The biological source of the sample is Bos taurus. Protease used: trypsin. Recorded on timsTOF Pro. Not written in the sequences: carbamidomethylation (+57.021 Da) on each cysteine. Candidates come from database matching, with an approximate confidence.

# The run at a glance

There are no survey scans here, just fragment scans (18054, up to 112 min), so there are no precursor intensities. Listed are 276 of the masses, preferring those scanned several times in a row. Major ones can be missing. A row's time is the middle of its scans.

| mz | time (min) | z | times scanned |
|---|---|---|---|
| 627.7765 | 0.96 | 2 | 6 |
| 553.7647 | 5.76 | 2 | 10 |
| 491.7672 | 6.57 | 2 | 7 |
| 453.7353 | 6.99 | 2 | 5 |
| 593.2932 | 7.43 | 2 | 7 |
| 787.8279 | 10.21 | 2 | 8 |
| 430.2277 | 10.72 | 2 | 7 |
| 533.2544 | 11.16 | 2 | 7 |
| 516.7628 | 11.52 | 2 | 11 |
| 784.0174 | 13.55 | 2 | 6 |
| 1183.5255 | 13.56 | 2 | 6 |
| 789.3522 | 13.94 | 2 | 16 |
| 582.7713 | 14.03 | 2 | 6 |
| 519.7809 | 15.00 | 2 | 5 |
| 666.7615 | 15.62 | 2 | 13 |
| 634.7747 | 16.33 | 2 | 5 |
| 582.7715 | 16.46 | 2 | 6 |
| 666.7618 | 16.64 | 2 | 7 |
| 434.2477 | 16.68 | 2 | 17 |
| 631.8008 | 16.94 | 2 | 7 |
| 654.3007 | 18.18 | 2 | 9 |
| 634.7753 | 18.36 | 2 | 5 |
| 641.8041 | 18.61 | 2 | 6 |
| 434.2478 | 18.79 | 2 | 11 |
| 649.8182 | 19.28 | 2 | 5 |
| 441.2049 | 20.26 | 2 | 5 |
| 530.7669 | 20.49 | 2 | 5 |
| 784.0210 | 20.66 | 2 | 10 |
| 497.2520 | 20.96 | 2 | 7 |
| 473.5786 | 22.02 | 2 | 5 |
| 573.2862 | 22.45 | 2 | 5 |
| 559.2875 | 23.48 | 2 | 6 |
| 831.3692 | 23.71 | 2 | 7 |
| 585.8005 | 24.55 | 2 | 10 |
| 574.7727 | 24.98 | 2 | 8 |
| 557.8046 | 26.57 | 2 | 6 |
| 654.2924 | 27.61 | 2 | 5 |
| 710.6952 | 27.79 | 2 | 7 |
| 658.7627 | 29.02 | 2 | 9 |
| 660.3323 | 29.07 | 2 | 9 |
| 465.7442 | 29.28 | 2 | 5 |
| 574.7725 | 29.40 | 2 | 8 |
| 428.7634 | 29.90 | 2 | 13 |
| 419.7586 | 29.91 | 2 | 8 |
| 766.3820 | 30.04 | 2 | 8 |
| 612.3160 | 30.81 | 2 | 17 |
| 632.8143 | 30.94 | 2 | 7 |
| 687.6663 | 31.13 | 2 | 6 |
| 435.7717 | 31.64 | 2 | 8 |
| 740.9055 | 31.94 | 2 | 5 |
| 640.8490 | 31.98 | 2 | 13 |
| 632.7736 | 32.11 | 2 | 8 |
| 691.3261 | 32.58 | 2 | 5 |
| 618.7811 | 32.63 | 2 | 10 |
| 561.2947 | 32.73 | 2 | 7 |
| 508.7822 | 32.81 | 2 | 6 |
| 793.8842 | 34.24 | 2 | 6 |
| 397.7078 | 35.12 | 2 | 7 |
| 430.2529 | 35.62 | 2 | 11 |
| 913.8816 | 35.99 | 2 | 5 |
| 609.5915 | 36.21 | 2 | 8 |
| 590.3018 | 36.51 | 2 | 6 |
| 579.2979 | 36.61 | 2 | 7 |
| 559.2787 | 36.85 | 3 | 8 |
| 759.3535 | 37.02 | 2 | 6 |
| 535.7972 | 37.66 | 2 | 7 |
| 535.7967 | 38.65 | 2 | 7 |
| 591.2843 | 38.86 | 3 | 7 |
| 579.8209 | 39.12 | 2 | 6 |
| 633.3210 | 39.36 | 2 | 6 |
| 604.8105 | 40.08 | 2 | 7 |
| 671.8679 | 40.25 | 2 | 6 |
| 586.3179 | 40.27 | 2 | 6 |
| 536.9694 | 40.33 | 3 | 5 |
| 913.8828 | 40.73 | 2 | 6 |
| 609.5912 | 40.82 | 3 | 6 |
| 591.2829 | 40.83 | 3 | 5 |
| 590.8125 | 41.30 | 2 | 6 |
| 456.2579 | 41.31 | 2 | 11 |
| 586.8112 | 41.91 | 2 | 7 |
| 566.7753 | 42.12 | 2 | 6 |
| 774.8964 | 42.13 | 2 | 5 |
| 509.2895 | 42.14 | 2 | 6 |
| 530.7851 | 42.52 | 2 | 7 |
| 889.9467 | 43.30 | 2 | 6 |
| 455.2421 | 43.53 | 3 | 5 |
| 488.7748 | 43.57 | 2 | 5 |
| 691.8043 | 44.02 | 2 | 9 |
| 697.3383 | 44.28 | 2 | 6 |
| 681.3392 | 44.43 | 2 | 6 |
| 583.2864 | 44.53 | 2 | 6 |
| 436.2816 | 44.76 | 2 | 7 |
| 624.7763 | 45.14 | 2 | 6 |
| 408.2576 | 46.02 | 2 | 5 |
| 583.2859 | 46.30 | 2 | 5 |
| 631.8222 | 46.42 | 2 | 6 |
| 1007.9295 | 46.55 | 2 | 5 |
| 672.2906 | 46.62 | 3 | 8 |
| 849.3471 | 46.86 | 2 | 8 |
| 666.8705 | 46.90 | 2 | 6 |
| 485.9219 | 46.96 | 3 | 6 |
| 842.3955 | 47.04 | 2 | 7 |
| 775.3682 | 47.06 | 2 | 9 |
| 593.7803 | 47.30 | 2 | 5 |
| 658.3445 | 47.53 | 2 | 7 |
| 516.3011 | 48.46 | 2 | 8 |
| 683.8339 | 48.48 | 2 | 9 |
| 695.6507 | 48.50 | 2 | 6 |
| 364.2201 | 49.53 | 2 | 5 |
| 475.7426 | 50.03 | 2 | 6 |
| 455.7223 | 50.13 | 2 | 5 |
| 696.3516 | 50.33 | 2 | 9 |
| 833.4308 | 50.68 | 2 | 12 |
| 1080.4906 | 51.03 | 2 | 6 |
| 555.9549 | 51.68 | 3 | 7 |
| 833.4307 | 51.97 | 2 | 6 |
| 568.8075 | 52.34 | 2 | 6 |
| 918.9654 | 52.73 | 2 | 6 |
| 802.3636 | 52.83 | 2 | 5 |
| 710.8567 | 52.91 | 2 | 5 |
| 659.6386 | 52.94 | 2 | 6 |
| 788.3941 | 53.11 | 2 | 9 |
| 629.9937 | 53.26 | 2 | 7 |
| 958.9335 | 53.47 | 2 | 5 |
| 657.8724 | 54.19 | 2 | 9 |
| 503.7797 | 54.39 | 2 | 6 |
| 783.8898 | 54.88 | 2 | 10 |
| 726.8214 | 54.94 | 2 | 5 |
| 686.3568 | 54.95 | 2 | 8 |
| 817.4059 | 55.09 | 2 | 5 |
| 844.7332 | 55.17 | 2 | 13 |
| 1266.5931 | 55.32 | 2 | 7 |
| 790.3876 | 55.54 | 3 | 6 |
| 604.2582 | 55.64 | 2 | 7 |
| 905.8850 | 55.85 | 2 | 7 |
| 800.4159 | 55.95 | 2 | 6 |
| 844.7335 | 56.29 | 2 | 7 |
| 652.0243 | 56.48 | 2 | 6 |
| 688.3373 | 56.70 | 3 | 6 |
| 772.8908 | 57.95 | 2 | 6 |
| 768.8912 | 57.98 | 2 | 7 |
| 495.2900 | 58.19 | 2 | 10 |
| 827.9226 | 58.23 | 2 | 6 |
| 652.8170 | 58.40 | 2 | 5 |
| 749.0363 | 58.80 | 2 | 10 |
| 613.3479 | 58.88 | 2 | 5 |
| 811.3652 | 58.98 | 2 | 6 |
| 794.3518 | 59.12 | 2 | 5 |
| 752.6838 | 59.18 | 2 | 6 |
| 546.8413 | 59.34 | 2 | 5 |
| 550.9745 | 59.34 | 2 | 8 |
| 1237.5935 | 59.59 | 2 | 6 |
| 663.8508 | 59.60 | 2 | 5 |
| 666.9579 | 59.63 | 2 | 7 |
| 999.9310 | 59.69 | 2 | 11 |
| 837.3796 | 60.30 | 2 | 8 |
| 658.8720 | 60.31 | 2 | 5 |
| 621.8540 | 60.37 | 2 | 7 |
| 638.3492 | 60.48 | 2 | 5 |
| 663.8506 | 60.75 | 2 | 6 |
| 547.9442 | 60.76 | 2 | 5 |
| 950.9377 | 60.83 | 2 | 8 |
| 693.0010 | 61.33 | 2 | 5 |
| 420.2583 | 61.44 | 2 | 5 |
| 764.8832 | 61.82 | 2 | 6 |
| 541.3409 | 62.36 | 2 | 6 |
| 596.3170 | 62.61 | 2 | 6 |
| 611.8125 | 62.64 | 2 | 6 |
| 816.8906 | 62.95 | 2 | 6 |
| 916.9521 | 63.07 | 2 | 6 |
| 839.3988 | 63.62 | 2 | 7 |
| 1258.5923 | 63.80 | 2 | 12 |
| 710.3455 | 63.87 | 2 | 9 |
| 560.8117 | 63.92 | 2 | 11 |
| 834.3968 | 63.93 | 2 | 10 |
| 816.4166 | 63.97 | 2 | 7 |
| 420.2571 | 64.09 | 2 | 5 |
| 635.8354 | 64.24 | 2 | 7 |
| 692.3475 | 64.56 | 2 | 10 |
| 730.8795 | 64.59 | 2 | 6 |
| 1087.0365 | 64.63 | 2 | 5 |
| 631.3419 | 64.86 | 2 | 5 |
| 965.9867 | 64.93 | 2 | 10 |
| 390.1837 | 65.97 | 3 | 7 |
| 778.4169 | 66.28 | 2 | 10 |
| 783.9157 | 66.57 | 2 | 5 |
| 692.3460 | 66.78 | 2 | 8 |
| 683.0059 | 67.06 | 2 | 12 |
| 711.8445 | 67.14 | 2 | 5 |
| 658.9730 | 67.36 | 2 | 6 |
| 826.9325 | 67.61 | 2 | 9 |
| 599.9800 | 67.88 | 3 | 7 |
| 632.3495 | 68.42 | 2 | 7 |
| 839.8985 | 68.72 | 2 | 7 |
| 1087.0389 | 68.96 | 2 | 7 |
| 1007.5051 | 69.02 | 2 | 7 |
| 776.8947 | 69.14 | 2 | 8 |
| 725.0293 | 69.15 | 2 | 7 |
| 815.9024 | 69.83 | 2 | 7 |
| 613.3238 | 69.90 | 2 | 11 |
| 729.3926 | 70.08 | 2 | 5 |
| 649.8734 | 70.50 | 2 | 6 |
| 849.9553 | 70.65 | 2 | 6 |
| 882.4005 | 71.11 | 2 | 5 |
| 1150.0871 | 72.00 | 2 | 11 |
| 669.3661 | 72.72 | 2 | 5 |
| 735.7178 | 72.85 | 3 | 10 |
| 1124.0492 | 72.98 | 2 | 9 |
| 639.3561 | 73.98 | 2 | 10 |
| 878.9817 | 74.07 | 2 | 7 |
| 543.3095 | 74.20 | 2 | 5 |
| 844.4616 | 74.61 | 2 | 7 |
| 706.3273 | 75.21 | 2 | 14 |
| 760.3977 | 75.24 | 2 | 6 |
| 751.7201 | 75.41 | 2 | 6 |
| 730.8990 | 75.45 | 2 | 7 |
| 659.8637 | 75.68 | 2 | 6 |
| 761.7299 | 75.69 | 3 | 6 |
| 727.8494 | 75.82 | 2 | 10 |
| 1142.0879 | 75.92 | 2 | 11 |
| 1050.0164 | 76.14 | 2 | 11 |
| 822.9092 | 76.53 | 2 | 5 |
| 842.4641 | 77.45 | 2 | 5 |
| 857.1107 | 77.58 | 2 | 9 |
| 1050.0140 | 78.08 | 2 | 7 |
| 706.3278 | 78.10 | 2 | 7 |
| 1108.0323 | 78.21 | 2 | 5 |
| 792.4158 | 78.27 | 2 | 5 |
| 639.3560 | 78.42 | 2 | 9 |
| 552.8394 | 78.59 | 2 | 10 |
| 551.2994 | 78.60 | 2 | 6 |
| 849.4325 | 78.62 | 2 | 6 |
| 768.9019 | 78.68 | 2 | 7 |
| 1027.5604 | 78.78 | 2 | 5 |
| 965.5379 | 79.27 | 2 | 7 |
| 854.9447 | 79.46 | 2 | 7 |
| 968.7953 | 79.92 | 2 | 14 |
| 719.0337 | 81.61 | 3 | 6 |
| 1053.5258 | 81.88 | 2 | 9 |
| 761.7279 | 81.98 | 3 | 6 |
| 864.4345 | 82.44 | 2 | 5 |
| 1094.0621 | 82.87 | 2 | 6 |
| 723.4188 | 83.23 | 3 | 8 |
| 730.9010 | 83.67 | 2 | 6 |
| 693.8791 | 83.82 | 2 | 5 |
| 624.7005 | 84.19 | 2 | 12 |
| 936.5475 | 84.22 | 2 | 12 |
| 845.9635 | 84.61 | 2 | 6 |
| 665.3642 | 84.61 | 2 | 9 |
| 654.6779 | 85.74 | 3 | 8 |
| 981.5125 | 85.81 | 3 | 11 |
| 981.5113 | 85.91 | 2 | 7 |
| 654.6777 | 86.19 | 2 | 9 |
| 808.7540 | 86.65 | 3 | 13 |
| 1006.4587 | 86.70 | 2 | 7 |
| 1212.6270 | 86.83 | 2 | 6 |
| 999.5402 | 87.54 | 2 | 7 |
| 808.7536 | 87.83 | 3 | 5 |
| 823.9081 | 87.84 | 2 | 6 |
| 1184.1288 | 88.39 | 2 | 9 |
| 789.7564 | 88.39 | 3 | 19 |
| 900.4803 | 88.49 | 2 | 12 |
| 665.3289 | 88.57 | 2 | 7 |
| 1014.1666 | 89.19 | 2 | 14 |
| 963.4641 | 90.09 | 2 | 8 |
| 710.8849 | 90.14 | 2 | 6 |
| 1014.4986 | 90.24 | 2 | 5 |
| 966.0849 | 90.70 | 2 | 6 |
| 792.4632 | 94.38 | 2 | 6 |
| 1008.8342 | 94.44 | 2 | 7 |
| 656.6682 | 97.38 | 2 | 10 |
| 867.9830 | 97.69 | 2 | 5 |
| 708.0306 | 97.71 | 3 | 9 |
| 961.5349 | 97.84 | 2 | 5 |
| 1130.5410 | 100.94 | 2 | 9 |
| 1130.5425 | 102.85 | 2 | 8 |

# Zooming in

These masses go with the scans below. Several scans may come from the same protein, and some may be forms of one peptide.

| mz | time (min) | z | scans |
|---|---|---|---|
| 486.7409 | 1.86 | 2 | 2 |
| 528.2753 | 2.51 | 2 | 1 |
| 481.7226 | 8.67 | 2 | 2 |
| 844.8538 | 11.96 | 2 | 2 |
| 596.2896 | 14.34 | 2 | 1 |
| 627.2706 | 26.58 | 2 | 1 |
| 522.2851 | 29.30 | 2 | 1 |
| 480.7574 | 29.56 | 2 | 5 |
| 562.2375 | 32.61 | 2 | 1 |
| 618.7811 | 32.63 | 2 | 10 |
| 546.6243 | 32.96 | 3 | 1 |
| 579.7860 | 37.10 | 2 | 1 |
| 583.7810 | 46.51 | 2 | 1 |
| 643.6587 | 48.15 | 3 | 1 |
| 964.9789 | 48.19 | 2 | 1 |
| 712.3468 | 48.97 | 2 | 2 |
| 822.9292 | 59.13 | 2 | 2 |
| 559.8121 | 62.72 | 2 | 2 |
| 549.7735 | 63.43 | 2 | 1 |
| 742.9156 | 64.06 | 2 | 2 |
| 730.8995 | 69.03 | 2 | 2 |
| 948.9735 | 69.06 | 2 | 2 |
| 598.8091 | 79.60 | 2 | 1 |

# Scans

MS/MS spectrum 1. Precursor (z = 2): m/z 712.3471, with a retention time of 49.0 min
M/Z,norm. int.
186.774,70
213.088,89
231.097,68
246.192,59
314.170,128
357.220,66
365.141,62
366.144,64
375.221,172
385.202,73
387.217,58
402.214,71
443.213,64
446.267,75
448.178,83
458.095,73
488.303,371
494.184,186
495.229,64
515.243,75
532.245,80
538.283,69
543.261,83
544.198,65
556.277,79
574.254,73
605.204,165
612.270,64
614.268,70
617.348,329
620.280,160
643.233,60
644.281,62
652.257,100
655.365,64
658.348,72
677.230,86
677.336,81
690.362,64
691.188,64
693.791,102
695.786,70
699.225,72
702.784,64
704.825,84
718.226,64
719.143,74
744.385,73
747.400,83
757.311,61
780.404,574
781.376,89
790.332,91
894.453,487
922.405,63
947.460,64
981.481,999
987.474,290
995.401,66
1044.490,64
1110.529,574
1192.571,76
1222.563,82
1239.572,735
Peptide matches: {"ALEESNYELEVK": "99%"}
Protein: Keratin, type I cytoskeletal 10 (KRT10, P06394) (or a close relative)
Explained peaks:
314.170: b3
357.220: y3-H2O
365.141: int(SNY)
375.221: y3
443.213: b4
488.303: y4
494.184: int(ESNY)
617.348: y5
620.280: y10^2+
644.281: b6
780.404: y6
790.332: b7-NH3
894.453: y7
981.481: y8
1110.529: y9
1222.563: y10-NH3
1239.572: y10

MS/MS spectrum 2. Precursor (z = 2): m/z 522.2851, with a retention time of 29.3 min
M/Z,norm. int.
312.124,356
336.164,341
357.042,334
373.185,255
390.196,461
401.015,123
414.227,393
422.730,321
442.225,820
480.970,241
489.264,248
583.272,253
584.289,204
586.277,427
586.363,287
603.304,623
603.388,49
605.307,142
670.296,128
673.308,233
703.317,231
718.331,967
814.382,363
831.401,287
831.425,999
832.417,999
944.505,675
Peptide matches: {"VLLDNVENK": "99%"}
Protein: Ubiquitin carboxyl-terminal hydrolase 7 (USP7, A0AAA9RSD8)
Explained peaks:
390.196: y3
442.225: int(LDNV)
489.264: y4
586.277: y5-NH3
603.304: y5
718.331: y6
814.382: y7-NH3
831.425: y7
944.505: y8

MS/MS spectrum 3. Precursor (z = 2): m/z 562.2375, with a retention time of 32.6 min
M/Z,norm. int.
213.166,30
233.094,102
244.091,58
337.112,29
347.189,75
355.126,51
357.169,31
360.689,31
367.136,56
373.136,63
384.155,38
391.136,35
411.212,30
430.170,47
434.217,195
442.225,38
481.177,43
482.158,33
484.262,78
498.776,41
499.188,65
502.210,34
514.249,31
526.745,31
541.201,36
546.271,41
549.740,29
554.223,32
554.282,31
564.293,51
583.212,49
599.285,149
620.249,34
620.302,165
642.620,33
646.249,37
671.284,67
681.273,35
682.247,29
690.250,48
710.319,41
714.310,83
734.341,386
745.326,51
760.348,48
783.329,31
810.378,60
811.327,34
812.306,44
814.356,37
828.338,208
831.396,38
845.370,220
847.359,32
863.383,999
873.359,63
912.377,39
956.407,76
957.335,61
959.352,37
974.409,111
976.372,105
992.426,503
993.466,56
Peptide matches: {"MEENWSAEK": "99%"}
Protein: Zona pellucida sperm-binding protein 3 (ZP3, P48830)
Explained peaks:
233.094: a2
244.091: int(EN)
347.189: y3
430.170: int(ENW)
434.217: y4
620.302: y5
690.250: b5
734.341: y6
845.370: y7-H2O
863.383: y7
959.352: b8-H2O
974.409: y8-H2O
992.426: y8

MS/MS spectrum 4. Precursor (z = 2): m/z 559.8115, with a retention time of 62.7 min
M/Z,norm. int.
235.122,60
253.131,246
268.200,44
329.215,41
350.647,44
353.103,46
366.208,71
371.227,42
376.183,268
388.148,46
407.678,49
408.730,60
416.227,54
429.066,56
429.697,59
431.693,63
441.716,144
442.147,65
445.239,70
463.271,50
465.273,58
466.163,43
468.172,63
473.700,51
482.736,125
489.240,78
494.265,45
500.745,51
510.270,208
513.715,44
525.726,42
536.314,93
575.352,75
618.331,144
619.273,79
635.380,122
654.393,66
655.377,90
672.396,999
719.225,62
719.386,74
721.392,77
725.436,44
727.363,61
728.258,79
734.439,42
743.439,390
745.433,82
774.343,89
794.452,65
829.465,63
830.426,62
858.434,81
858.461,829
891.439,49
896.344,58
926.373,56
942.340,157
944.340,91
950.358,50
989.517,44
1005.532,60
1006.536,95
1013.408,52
Peptide matches: {"LFDAPLSISR": "99%"}
Protein: WASH complex subunit 1 (WASHC1, A7Z063)
Explained peaks:
376.183: b3
445.239: y4-NH3
494.265: y9-H2O^2+
575.352: y5
654.393: y6-H2O
655.377: y6-NH3
672.396: y6
725.436: y7-H2O
743.439: y7
858.461: y8
1005.532: y9

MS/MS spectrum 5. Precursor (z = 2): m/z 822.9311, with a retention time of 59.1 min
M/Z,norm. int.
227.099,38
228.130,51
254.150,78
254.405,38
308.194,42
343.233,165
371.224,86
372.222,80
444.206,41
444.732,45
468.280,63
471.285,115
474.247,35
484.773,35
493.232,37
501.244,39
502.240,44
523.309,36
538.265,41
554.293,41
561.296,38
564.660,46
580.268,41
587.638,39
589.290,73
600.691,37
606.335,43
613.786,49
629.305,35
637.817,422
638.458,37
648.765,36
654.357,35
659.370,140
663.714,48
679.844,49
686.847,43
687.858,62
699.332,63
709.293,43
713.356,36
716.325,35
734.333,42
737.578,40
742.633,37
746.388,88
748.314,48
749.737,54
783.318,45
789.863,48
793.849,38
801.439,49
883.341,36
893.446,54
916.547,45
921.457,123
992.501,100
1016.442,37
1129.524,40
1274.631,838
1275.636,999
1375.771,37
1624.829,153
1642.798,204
Peptide matches: {"ISAVPANAFDSTPNLK": "90%"}
Protein: Podocan (PODN, E1BHH6)
Explained peaks:
254.150: b3-H2O
343.233: a4
371.224: b4
468.280: b5
471.285: y4
501.244: int(PANAF)
589.290: y11^2+
629.305: y12-NH3^2+
637.817: y12^2+
659.370: y6
921.457: y8
992.501: y9
1274.631: y12
1275.636: y12 isotope

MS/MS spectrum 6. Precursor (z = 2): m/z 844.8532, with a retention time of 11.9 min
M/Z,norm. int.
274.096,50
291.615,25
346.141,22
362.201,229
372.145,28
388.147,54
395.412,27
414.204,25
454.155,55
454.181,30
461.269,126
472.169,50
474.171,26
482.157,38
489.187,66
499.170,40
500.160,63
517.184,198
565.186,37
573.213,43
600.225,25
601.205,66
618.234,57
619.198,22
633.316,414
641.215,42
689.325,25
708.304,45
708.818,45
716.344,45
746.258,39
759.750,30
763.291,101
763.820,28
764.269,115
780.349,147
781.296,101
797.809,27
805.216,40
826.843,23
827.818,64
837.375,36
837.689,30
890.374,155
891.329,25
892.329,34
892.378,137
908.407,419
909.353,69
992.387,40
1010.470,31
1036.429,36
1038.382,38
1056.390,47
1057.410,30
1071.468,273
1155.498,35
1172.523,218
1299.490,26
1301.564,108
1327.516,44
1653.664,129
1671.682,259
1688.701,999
Peptide matches: {"SGENETYQM[Oxidation]GDVSQK": "99%"}
Protein: Single-stranded DNA-binding protein, mitochondrial (SSBP1, Q32PB0)
Explained peaks:
362.201: y3
388.147: b4
461.269: y4
499.170: b5-H2O
500.160: b5-NH3
517.184: b5
600.225: b6-H2O
601.205: b6-NH3
618.234: b6
633.316: y6
708.304: y12^2+
763.291: b7-H2O
763.820: y13-H2O^2+
764.269: b7-NH3
780.349: y7
781.296: b7
891.329: b8-H2O
892.329: b8-NH3
908.407: y8
909.353: b8
992.387: b9-CH4SO
1038.382: b9-H2O
1056.390: b9
1071.468: y9
1155.498: y10-NH3
1172.523: y10
1301.564: y11
1327.516: b12
1688.701: parent

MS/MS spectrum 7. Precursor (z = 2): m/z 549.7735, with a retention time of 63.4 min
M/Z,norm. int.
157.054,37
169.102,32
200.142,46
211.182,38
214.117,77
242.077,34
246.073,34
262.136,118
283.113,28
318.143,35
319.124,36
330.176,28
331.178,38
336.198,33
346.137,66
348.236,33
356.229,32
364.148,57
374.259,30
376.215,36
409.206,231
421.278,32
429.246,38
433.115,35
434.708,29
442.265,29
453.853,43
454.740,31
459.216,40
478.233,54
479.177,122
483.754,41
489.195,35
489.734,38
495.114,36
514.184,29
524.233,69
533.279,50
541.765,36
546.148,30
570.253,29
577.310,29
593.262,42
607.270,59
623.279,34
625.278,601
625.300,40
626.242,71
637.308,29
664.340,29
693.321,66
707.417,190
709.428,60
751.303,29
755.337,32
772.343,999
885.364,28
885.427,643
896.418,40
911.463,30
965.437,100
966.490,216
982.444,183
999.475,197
Peptide matches: {"VNLFTDFDK": "99%"}
Protein: Eukaryotic translation initiation factor 3 subunit B (EIF3B, A7MB16)
Explained peaks:
214.117: b2
262.136: y2
346.137: int(FTD-H2O)
364.148: int(FTD)
409.206: y3
434.708: y7-NH3^2+
479.177: int(TDFD)
524.233: y4
607.270: y5-H2O
625.278: y5
772.343: y6
885.427: y7
982.444: y8-NH3
999.475: y8

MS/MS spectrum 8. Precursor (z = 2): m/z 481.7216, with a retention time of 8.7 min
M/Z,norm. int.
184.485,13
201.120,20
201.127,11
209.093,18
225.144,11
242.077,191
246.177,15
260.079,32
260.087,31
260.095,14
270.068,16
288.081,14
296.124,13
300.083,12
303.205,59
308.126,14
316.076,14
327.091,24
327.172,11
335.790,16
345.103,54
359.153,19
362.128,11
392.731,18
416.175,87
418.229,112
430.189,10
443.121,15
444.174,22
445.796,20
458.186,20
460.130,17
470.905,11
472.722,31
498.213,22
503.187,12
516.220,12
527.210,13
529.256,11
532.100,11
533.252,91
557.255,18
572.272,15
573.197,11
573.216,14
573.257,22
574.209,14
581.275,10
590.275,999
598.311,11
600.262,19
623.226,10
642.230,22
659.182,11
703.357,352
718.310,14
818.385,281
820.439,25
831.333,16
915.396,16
Peptide matches: {"GSDIGDDGVK": "99%"}
Protein: NLR family pyrin domain containing 14 (NLRP14, A0A3Q1LRH3)
Explained peaks:
242.077: b3-H2O
246.177: y2
260.087: b3
288.081: int(GDD)
303.205: y3
345.103: int(GDDG)
418.229: y4
430.189: b5
472.722: parent-H2O^2+
516.220: y5-NH3
527.210: b6-H2O
533.252: y5
572.272: y6-H2O
573.257: y6-NH3
590.275: y6
642.230: b7-H2O
703.357: y7
818.385: y8

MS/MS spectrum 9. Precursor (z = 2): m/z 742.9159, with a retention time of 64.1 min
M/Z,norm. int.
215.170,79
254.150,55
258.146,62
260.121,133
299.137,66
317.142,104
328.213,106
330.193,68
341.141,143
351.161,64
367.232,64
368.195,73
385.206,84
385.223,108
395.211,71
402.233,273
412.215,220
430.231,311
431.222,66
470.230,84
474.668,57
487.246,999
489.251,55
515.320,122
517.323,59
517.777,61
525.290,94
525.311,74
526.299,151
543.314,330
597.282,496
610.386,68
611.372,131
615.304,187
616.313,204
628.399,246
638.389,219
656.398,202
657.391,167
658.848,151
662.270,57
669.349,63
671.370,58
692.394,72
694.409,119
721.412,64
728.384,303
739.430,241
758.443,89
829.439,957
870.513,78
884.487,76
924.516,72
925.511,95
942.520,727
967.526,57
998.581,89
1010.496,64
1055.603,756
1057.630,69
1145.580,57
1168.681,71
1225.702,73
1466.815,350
Peptide matches: {"TGTGLLLTLQPDQK": "99%"}
Protein: Lysosomal acid glucosylceramidase (GBA1, Q2KHZ8)
Explained peaks:
258.146: y2-NH3
260.121: b3
299.137: b4-H2O
317.142: b4
341.141: int(QPD)
402.233: a5
412.215: b5-H2O
430.231: b5
487.246: y4
525.290: b6-H2O
543.314: b6
615.304: y5
628.399: a7
638.389: b7-H2O
656.398: b7
692.394: y13^2+
728.384: y6
739.430: b8-H2O
829.439: y7
870.513: b9
924.516: y8-H2O
942.520: y8
998.581: b10
1055.603: y9
1168.681: y10
1225.702: y11

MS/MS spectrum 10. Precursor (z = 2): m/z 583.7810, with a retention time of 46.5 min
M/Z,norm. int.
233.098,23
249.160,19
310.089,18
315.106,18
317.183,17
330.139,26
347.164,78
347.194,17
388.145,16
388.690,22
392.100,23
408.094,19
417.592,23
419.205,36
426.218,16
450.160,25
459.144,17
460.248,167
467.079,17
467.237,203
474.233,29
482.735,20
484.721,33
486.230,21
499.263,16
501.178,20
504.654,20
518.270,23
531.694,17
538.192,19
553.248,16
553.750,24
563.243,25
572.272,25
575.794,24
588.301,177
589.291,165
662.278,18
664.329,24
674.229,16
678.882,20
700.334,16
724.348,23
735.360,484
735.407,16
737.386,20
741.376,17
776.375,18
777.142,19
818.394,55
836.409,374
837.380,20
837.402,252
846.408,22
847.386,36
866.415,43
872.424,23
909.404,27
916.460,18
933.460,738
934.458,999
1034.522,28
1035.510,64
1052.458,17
Peptide matches: {"MTPLEQYER": "55%", "MTPTFQLGDR picked at isotope +1": "15%", "something else": "30%"}
The fragments do not clearly separate these candidates.
Protein: Amyloid beta precursor like protein 1 (APLP1, A0A3Q1N609), if the peptide is right
Explained peaks (best match):
233.098: b2
419.205: y6^2+
572.272: b5
700.334: b6
837.402: y6
916.460: y7-H2O
934.458: y7
1035.510: y8

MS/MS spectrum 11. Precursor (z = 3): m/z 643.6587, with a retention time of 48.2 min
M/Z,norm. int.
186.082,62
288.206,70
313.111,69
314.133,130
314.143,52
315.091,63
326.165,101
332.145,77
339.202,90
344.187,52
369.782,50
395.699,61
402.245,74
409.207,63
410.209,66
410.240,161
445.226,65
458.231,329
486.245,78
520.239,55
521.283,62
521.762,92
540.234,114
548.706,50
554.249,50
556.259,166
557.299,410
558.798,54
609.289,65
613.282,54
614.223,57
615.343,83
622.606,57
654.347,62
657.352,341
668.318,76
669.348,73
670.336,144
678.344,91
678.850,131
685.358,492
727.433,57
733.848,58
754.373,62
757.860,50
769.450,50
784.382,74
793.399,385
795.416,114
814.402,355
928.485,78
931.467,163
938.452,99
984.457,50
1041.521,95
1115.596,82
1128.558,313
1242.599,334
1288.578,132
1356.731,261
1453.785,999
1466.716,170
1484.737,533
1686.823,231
Peptide matches: {"ELTTEINSNLEQVSSHK": "99%"}
Protein: Keratin, type I cytoskeletal 10 (KRT10, P06394) (or a close relative)
Explained peaks:
314.133: int(TTE-H2O)
326.165: b3-H2O
332.145: int(TTE)
344.187: b3
445.226: b4
458.231: y4
556.259: b5-H2O
557.299: y5
613.282: y11-NH3^2+
669.348: b6-H2O
678.344: y12^2+
678.850: y12^2+ isotope
685.358: y6
733.848: y13-H2O^2+
784.382: b7-NH3
793.399: y14^2+
814.402: y7
984.457: b9-H2O
1041.521: y9
1128.558: y10
1242.599: y11
1466.716: y13-H2O
1484.737: y13
1686.823: y15

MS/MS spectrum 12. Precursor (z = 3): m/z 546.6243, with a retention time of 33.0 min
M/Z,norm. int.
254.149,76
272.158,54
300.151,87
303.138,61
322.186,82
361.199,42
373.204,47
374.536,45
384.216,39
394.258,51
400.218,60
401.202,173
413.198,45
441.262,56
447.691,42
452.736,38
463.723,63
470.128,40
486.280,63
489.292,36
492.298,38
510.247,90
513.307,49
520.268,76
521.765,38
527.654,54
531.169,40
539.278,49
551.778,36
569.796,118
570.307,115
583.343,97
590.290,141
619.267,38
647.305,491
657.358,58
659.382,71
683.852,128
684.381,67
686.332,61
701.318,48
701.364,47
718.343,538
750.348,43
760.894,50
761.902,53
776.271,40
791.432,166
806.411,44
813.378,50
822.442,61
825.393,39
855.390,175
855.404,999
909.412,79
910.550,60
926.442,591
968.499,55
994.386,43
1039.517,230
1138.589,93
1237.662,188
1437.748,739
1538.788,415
Peptide matches: {"VTAEVVLAHAGSGSSPR": "99%"}
Protein: Dolichyl-diphosphooligosaccharide--protein glycosyltransferase subunit 1 (RPN1, A0AAA9TFB6)
Explained peaks:
254.149: b3-H2O
272.158: b3
322.186: int(LAH)
373.204: a4
401.202: b4
463.723: y10^2+
520.268: y11^2+
569.796: y12^2+
590.290: y6
647.305: y7
683.852: b15^2+
701.318: y8-NH3
718.343: y8
760.894: y16-H2O^2+
855.404: y9
909.412: y10-NH3
926.442: y10
1039.517: y11
1138.589: y12
1237.662: y13
1437.748: y15
1538.788: y16

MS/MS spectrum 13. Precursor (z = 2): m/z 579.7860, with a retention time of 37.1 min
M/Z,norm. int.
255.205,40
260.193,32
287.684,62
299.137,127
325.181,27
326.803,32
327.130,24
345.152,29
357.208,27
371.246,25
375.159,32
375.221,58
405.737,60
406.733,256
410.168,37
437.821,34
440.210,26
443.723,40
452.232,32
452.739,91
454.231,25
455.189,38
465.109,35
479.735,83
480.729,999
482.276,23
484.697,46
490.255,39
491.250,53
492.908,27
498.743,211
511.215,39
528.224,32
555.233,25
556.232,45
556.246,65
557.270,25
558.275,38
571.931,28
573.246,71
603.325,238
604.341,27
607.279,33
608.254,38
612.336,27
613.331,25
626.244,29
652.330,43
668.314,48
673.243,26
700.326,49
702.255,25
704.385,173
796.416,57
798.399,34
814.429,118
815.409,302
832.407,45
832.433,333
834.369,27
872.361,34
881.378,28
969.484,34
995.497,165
Peptide matches: {"YYQTIDDLK": "99%"}
Protein: Keratin, type I cytoskeletal 10 (KRT10, P06394) (or a close relative)
Explained peaks:
260.193: y2
299.137: a2
327.130: b2
357.208: y3-H2O
375.221: y3
455.189: b3
490.255: y4
556.246: b4
603.325: y5
704.385: y6
814.429: y7-H2O
815.409: y7-NH3
832.433: y7
881.378: b7-H2O
995.497: y8

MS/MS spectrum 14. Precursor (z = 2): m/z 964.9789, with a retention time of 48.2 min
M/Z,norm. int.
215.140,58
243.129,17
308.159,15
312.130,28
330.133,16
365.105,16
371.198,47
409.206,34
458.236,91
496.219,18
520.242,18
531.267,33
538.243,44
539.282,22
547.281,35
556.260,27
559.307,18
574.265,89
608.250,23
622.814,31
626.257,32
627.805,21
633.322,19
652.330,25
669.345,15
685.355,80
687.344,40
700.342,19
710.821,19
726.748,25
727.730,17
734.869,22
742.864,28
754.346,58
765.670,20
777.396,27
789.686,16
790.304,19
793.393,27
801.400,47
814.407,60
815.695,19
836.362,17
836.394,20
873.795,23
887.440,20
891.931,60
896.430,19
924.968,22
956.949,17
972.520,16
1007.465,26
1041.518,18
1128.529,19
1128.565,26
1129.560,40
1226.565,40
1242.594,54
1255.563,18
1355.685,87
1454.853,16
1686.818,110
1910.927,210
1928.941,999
The same neutral mass as scan 11, at another charge and at about the same time. Recurring here: scan 11's y4, y6, y7, y9, y10, y11, y14^2+ and y15.
Peptide matches: {"ELTTEINSNLEQVSSHK": "99%"}
Protein: Keratin, type I cytoskeletal 10 (KRT10, P06394) (or a close relative)
Explained peaks:
215.140: a2
243.129: b2
312.130: int(SSH)
371.198: y3
458.236: y4
539.282: y5-H2O
556.260: b5-H2O
574.265: b5
669.345: b6-H2O
685.355: y6
687.344: b6
742.864: y13^2+
793.393: y14^2+
801.400: b7
814.407: y7
891.931: b16^2+
1041.518: y9
1128.565: y10
1226.565: b11-H2O
1242.594: y11
1355.685: y12
1686.818: y15
1928.941: parent

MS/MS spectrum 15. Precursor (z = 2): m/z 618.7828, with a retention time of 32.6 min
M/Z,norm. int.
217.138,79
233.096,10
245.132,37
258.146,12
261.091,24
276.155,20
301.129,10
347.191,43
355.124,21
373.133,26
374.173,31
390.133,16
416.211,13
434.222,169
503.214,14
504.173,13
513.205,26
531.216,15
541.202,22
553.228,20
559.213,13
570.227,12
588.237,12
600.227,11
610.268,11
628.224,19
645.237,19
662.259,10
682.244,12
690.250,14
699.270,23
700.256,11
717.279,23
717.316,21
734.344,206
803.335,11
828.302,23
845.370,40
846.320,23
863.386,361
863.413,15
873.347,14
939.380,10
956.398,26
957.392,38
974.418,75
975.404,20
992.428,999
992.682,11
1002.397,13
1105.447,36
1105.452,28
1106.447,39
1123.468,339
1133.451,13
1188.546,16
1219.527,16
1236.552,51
Compared with scan 3, the neutral mass is about 113.09 Da heavier. Shared peaks include that scan's y3, y4, y6, y7 and y8. Moved by the same mass: that scan's b5 to 803.335 (b6 here).
Peptide matches: {"LMEENWSAEK": "99%"}
Protein: Zona pellucida sperm-binding protein 3 (ZP3, P48830)
Explained peaks:
217.138: a2
233.096: int(ME-CO)
245.132: b2
258.146: y2-H2O
261.091: int(ME)
276.155: y2
301.129: int(NW)
347.191: y3
355.124: int(EEN-H2O)
373.133: int(EEN)
374.173: b3
390.133: int(MEE)
416.211: y4-H2O
434.222: y4
503.214: b4
504.173: int(MEEN)
553.228: y9-H2O^2+
559.213: int(EENW)
600.227: b5-NH3
610.268: parent-NH3^2+
717.316: y6-NH3
734.344: y6
803.335: b6
845.370: y7-H2O
863.386: y7
873.347: b7-NH3
974.418: y8-H2O
975.404: y8-NH3
992.428: y8
1105.452: y9-H2O
1106.447: y9-NH3
1123.468: y9
1236.552: parent

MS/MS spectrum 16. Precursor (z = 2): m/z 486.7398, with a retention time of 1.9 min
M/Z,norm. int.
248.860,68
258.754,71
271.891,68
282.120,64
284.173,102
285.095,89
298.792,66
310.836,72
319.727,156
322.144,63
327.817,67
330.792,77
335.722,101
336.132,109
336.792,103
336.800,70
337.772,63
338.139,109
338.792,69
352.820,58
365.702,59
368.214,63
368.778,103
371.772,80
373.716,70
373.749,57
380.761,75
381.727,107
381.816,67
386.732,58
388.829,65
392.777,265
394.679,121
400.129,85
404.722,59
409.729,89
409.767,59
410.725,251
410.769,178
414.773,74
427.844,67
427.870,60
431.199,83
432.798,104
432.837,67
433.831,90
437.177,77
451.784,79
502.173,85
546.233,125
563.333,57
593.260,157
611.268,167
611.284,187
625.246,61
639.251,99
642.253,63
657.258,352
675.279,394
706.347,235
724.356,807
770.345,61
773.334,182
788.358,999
Peptide matches: {"AILEDM[Oxidation]HK": "99%"}
Protein: Long-chain-fatty-acid--CoA ligase (ACSL5, A0AAA9U1A1)
Explained peaks:
284.173: y2
338.139: y5^2+
394.679: y6^2+
400.129: int(DM[Oxidation]H)
431.199: y3
546.233: y4
657.258: y5-H2O
675.279: y5
724.356: y6-CH4SO
770.345: y6-H2O
788.358: y6

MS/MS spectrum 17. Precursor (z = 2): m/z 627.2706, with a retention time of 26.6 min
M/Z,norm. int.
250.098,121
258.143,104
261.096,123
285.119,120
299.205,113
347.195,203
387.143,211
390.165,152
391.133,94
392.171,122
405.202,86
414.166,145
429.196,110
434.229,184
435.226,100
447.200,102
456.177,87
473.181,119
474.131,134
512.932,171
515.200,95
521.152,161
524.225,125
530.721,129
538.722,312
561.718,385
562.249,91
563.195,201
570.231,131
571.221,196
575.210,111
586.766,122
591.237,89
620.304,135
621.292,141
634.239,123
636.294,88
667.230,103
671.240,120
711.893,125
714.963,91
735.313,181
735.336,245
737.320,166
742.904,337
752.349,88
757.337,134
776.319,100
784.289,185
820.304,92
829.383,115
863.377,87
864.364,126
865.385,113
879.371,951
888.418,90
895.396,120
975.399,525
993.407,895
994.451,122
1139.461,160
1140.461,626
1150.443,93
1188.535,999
Against scan 15, this peptide measures about 16.98 Da heavier. The peaks in common include scan 15's y3 and y4. Shifted by that mass: scan 15's b6 to 820.304, y9 to 1140.461.
Peptide matches: {"LM[Oxidation]EEN[Deamidated]WSAEK": "99%"}
Protein: Zona pellucida sperm-binding protein 3 (ZP3, P48830)
Explained peaks:
258.143: y2-H2O
347.195: y3
390.165: b3
434.229: y4
521.152: int(M[Oxidation]EEN[Deamidated])
561.718: y9-H2O^2+
620.304: y5
634.239: b5
735.336: y6
820.304: b6
864.364: y7
975.399: y8-H2O
993.407: y8
1140.461: y9

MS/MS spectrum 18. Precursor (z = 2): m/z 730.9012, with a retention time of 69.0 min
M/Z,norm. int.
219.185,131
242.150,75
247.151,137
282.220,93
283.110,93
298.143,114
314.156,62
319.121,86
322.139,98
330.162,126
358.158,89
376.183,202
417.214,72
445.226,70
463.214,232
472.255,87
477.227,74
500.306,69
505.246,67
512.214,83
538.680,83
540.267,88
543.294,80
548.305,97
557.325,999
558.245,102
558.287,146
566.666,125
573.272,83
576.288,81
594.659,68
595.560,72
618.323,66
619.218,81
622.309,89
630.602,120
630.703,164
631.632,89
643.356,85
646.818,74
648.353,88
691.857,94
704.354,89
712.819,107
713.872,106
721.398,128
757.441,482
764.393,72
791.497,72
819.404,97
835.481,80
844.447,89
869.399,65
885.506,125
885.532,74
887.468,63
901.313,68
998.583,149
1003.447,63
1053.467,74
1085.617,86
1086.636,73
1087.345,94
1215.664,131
Peptide matches: {"FVESIQSIPEALK": "90%"}
Protein: Required for meiotic nuclear division 1 homolog (RMND1, F1MS81)
Explained peaks:
330.162: int(ESI)
376.183: b3
463.214: b4
557.325: y5
558.287: b5-H2O
648.353: y12-H2O^2+
704.354: b6
757.441: y7
885.506: y8
998.583: y9
1085.617: y10

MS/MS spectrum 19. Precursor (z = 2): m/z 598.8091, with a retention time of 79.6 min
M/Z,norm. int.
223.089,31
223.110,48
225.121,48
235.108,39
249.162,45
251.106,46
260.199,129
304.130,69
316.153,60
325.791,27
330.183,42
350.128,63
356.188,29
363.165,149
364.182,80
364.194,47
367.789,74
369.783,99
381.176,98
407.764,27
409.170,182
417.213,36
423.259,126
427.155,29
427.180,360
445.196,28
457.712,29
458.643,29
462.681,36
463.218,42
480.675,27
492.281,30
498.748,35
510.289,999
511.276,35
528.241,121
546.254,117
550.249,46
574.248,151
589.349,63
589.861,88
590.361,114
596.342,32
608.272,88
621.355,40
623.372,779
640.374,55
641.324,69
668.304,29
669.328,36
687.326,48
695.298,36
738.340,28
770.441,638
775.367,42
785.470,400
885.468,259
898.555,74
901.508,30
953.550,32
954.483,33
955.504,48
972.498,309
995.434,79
Peptide matches: {"E[Dehydrated]LSDFISYLK": "90%"}
Protein: Protein disulfide-isomerase A3 (PDIA3, P38657)
Explained peaks:
225.121: b2
260.199: y2
364.182: int(ISY)
409.170: b4-H2O
423.259: y3
427.180: b4
463.218: int(LSDF)
492.281: y4-H2O
510.289: y4
546.254: a5
574.248: b5
623.372: y5
669.328: b6-H2O
687.326: b6
770.441: y6
885.468: y7
954.483: y8-H2O
972.498: y8

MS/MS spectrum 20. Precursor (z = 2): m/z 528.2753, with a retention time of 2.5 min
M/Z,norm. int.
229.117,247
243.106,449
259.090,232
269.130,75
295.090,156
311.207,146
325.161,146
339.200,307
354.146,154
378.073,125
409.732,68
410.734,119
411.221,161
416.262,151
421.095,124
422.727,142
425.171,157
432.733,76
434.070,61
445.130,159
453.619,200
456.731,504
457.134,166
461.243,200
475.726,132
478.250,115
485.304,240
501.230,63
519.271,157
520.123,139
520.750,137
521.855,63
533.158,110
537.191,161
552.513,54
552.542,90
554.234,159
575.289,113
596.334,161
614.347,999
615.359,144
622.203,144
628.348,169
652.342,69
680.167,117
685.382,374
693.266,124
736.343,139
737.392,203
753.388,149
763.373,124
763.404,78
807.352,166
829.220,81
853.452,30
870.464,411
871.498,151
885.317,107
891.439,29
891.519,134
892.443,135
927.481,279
Peptide matches: {"QGGQAEPLQK": "99%"}
Protein: Ras GTPase-activating-like protein IQGAP1 (IQGAP1, A0A3Q1MIB0)
Explained peaks:
243.106: b3
339.200: int(PLQ)
411.221: int(AEPL)
425.171: b5-NH3
485.304: y4
519.271: parent-H2O^2+
596.334: y5-H2O
614.347: y5
685.382: y6
763.373: b8-H2O
870.464: y8
927.481: y9

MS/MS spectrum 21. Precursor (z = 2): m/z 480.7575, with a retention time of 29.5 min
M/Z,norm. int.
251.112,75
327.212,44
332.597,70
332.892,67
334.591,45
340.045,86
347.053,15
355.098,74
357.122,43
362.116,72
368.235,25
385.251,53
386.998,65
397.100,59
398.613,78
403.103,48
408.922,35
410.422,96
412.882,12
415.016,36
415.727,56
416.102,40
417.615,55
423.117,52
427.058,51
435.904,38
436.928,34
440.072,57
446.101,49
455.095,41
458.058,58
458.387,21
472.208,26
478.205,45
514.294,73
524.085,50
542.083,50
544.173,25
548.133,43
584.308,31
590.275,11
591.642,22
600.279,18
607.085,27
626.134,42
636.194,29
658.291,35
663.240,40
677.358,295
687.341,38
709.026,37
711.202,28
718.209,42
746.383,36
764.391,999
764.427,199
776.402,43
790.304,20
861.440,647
Peptide matches: {"VPSYEPLR": "99%"}
Protein: 5'-nucleotidase (NT5E, Q05927)
Explained peaks:
385.251: y3
514.294: y4
677.358: y5
746.383: y6-H2O
764.391: y6
861.440: y7

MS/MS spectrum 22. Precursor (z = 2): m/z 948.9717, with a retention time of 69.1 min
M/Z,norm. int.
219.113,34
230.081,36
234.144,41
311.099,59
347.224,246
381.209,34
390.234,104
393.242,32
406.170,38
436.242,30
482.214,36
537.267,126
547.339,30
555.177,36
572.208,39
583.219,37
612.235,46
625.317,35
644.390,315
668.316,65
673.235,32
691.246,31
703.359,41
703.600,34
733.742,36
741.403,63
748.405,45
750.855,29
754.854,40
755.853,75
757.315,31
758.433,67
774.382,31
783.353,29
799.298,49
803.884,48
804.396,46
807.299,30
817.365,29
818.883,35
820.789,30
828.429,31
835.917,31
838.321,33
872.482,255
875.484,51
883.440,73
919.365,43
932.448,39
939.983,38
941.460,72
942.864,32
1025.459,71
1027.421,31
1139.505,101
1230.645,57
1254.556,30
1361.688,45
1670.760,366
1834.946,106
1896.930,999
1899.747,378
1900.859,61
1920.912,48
Peptide matches: {"ILYM[Oxidation]MDEINNPSLTVK": "85%", "ILYMM[Oxidation]DEINNPSLTVK": "15%"}
The site of the modification is ambiguous.
Protein: Cytochrome c oxidase subunit 2 (MT-CO2, P68530)
Explained peaks (best match):
347.224: y3
390.234: b3
537.267: b4
547.339: y5
644.390: y6
668.316: b5
741.403: y7-NH3
758.433: y7
872.482: y8
1025.459: b8
1139.505: b9
1670.760: y14
1896.930: parent

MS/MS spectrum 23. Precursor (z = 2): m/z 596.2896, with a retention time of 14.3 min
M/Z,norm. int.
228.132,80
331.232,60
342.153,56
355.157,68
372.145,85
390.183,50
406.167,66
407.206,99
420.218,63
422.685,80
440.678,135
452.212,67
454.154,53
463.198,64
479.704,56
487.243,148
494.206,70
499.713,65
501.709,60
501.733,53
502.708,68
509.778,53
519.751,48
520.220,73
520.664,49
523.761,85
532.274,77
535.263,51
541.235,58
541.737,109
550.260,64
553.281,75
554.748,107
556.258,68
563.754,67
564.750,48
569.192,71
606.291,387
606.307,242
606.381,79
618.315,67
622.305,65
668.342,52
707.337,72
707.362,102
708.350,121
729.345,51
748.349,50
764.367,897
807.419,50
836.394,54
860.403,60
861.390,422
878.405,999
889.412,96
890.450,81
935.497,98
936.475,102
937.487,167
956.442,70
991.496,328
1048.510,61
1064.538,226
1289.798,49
Peptide matches: {"AEINGTAQTMR": "99%"}
Protein: NLR family pyrin domain containing 14 (NLRP14, A0A3Q1LRH3)
Explained peaks:
228.132: int(IN)
390.183: y3-NH3
407.206: y3
487.243: y9-H2O^2+
535.263: y4
606.307: y5
707.362: y6
764.367: y7
860.403: y8-H2O
861.390: y8-NH3
878.405: y8
991.496: y9

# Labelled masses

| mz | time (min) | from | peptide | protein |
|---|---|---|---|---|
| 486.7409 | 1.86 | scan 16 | AILEDM[Oxidation]HK | ACSL5 |
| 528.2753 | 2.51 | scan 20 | QGGQAEPLQK | IQGAP1 |
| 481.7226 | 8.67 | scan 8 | GSDIGDDGVK | NLRP14 |
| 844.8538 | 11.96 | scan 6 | SGENETYQM[Oxidation]GDVSQK | SSBP1 |
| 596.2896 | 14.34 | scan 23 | AEINGTAQTMR | NLRP14 |
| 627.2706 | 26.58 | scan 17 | LM[Oxidation]EEN[Deamidated]WSAEK | ZP3 |
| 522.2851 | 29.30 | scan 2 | VLLDNVENK | USP7 |
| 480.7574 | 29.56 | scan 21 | VPSYEPLR | NT5E |
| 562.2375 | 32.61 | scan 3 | MEENWSAEK | ZP3 |
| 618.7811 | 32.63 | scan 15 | LMEENWSAEK | ZP3 |
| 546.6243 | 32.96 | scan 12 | VTAEVVLAHAGSGSSPR | RPN1 |
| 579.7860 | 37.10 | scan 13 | YYQTIDDLK | KRT10 (or a close relative) |
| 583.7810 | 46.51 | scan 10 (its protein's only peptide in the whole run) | MTPLEQYER (uncertain) | APLP1, if the peptide is right (rests on one peptide) |
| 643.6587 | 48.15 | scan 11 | ELTTEINSNLEQVSSHK | KRT10 (or a close relative) |
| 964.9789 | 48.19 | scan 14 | ELTTEINSNLEQVSSHK | KRT10 (or a close relative) |
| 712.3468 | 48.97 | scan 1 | ALEESNYELEVK | KRT10 (or a close relative) |
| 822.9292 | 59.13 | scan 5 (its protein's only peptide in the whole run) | ISAVPANAFDSTPNLK | PODN (rests on one peptide) |
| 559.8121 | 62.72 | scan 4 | LFDAPLSISR | WASHC1 |
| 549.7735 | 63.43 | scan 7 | VNLFTDFDK | EIF3B |
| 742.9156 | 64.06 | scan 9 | TGTGLLLTLQPDQK | GBA1 |
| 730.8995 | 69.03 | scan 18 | FVESIQSIPEALK | RMND1 |
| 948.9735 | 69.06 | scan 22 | ILYM[Oxidation]MDEINNPSLTVK (site uncertain) | MT-CO2 |
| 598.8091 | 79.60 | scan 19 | E[Dehydrated]LSDFISYLK | PDIA3 |

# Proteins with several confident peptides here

- Scans 1, 11, 13 and 14: 3 peptides of Keratin, type I cytoskeletal 10 (KRT10, P06394). These scans cover residues 147-158, 180-188 and 327-343 of its 526 residues.
- Scans 3, 15 and 17: 2 peptides of Zona pellucida sperm-binding protein 3 (ZP3, P48830). These scans cover residues 175-184 of its 421 residues.
- Scans 8 and 23: 2 peptides of NLR family pyrin domain containing 14 (NLRP14, A0A3Q1LRH3). These scans cover residues 94-104 and 741-750 of its 1096 residues.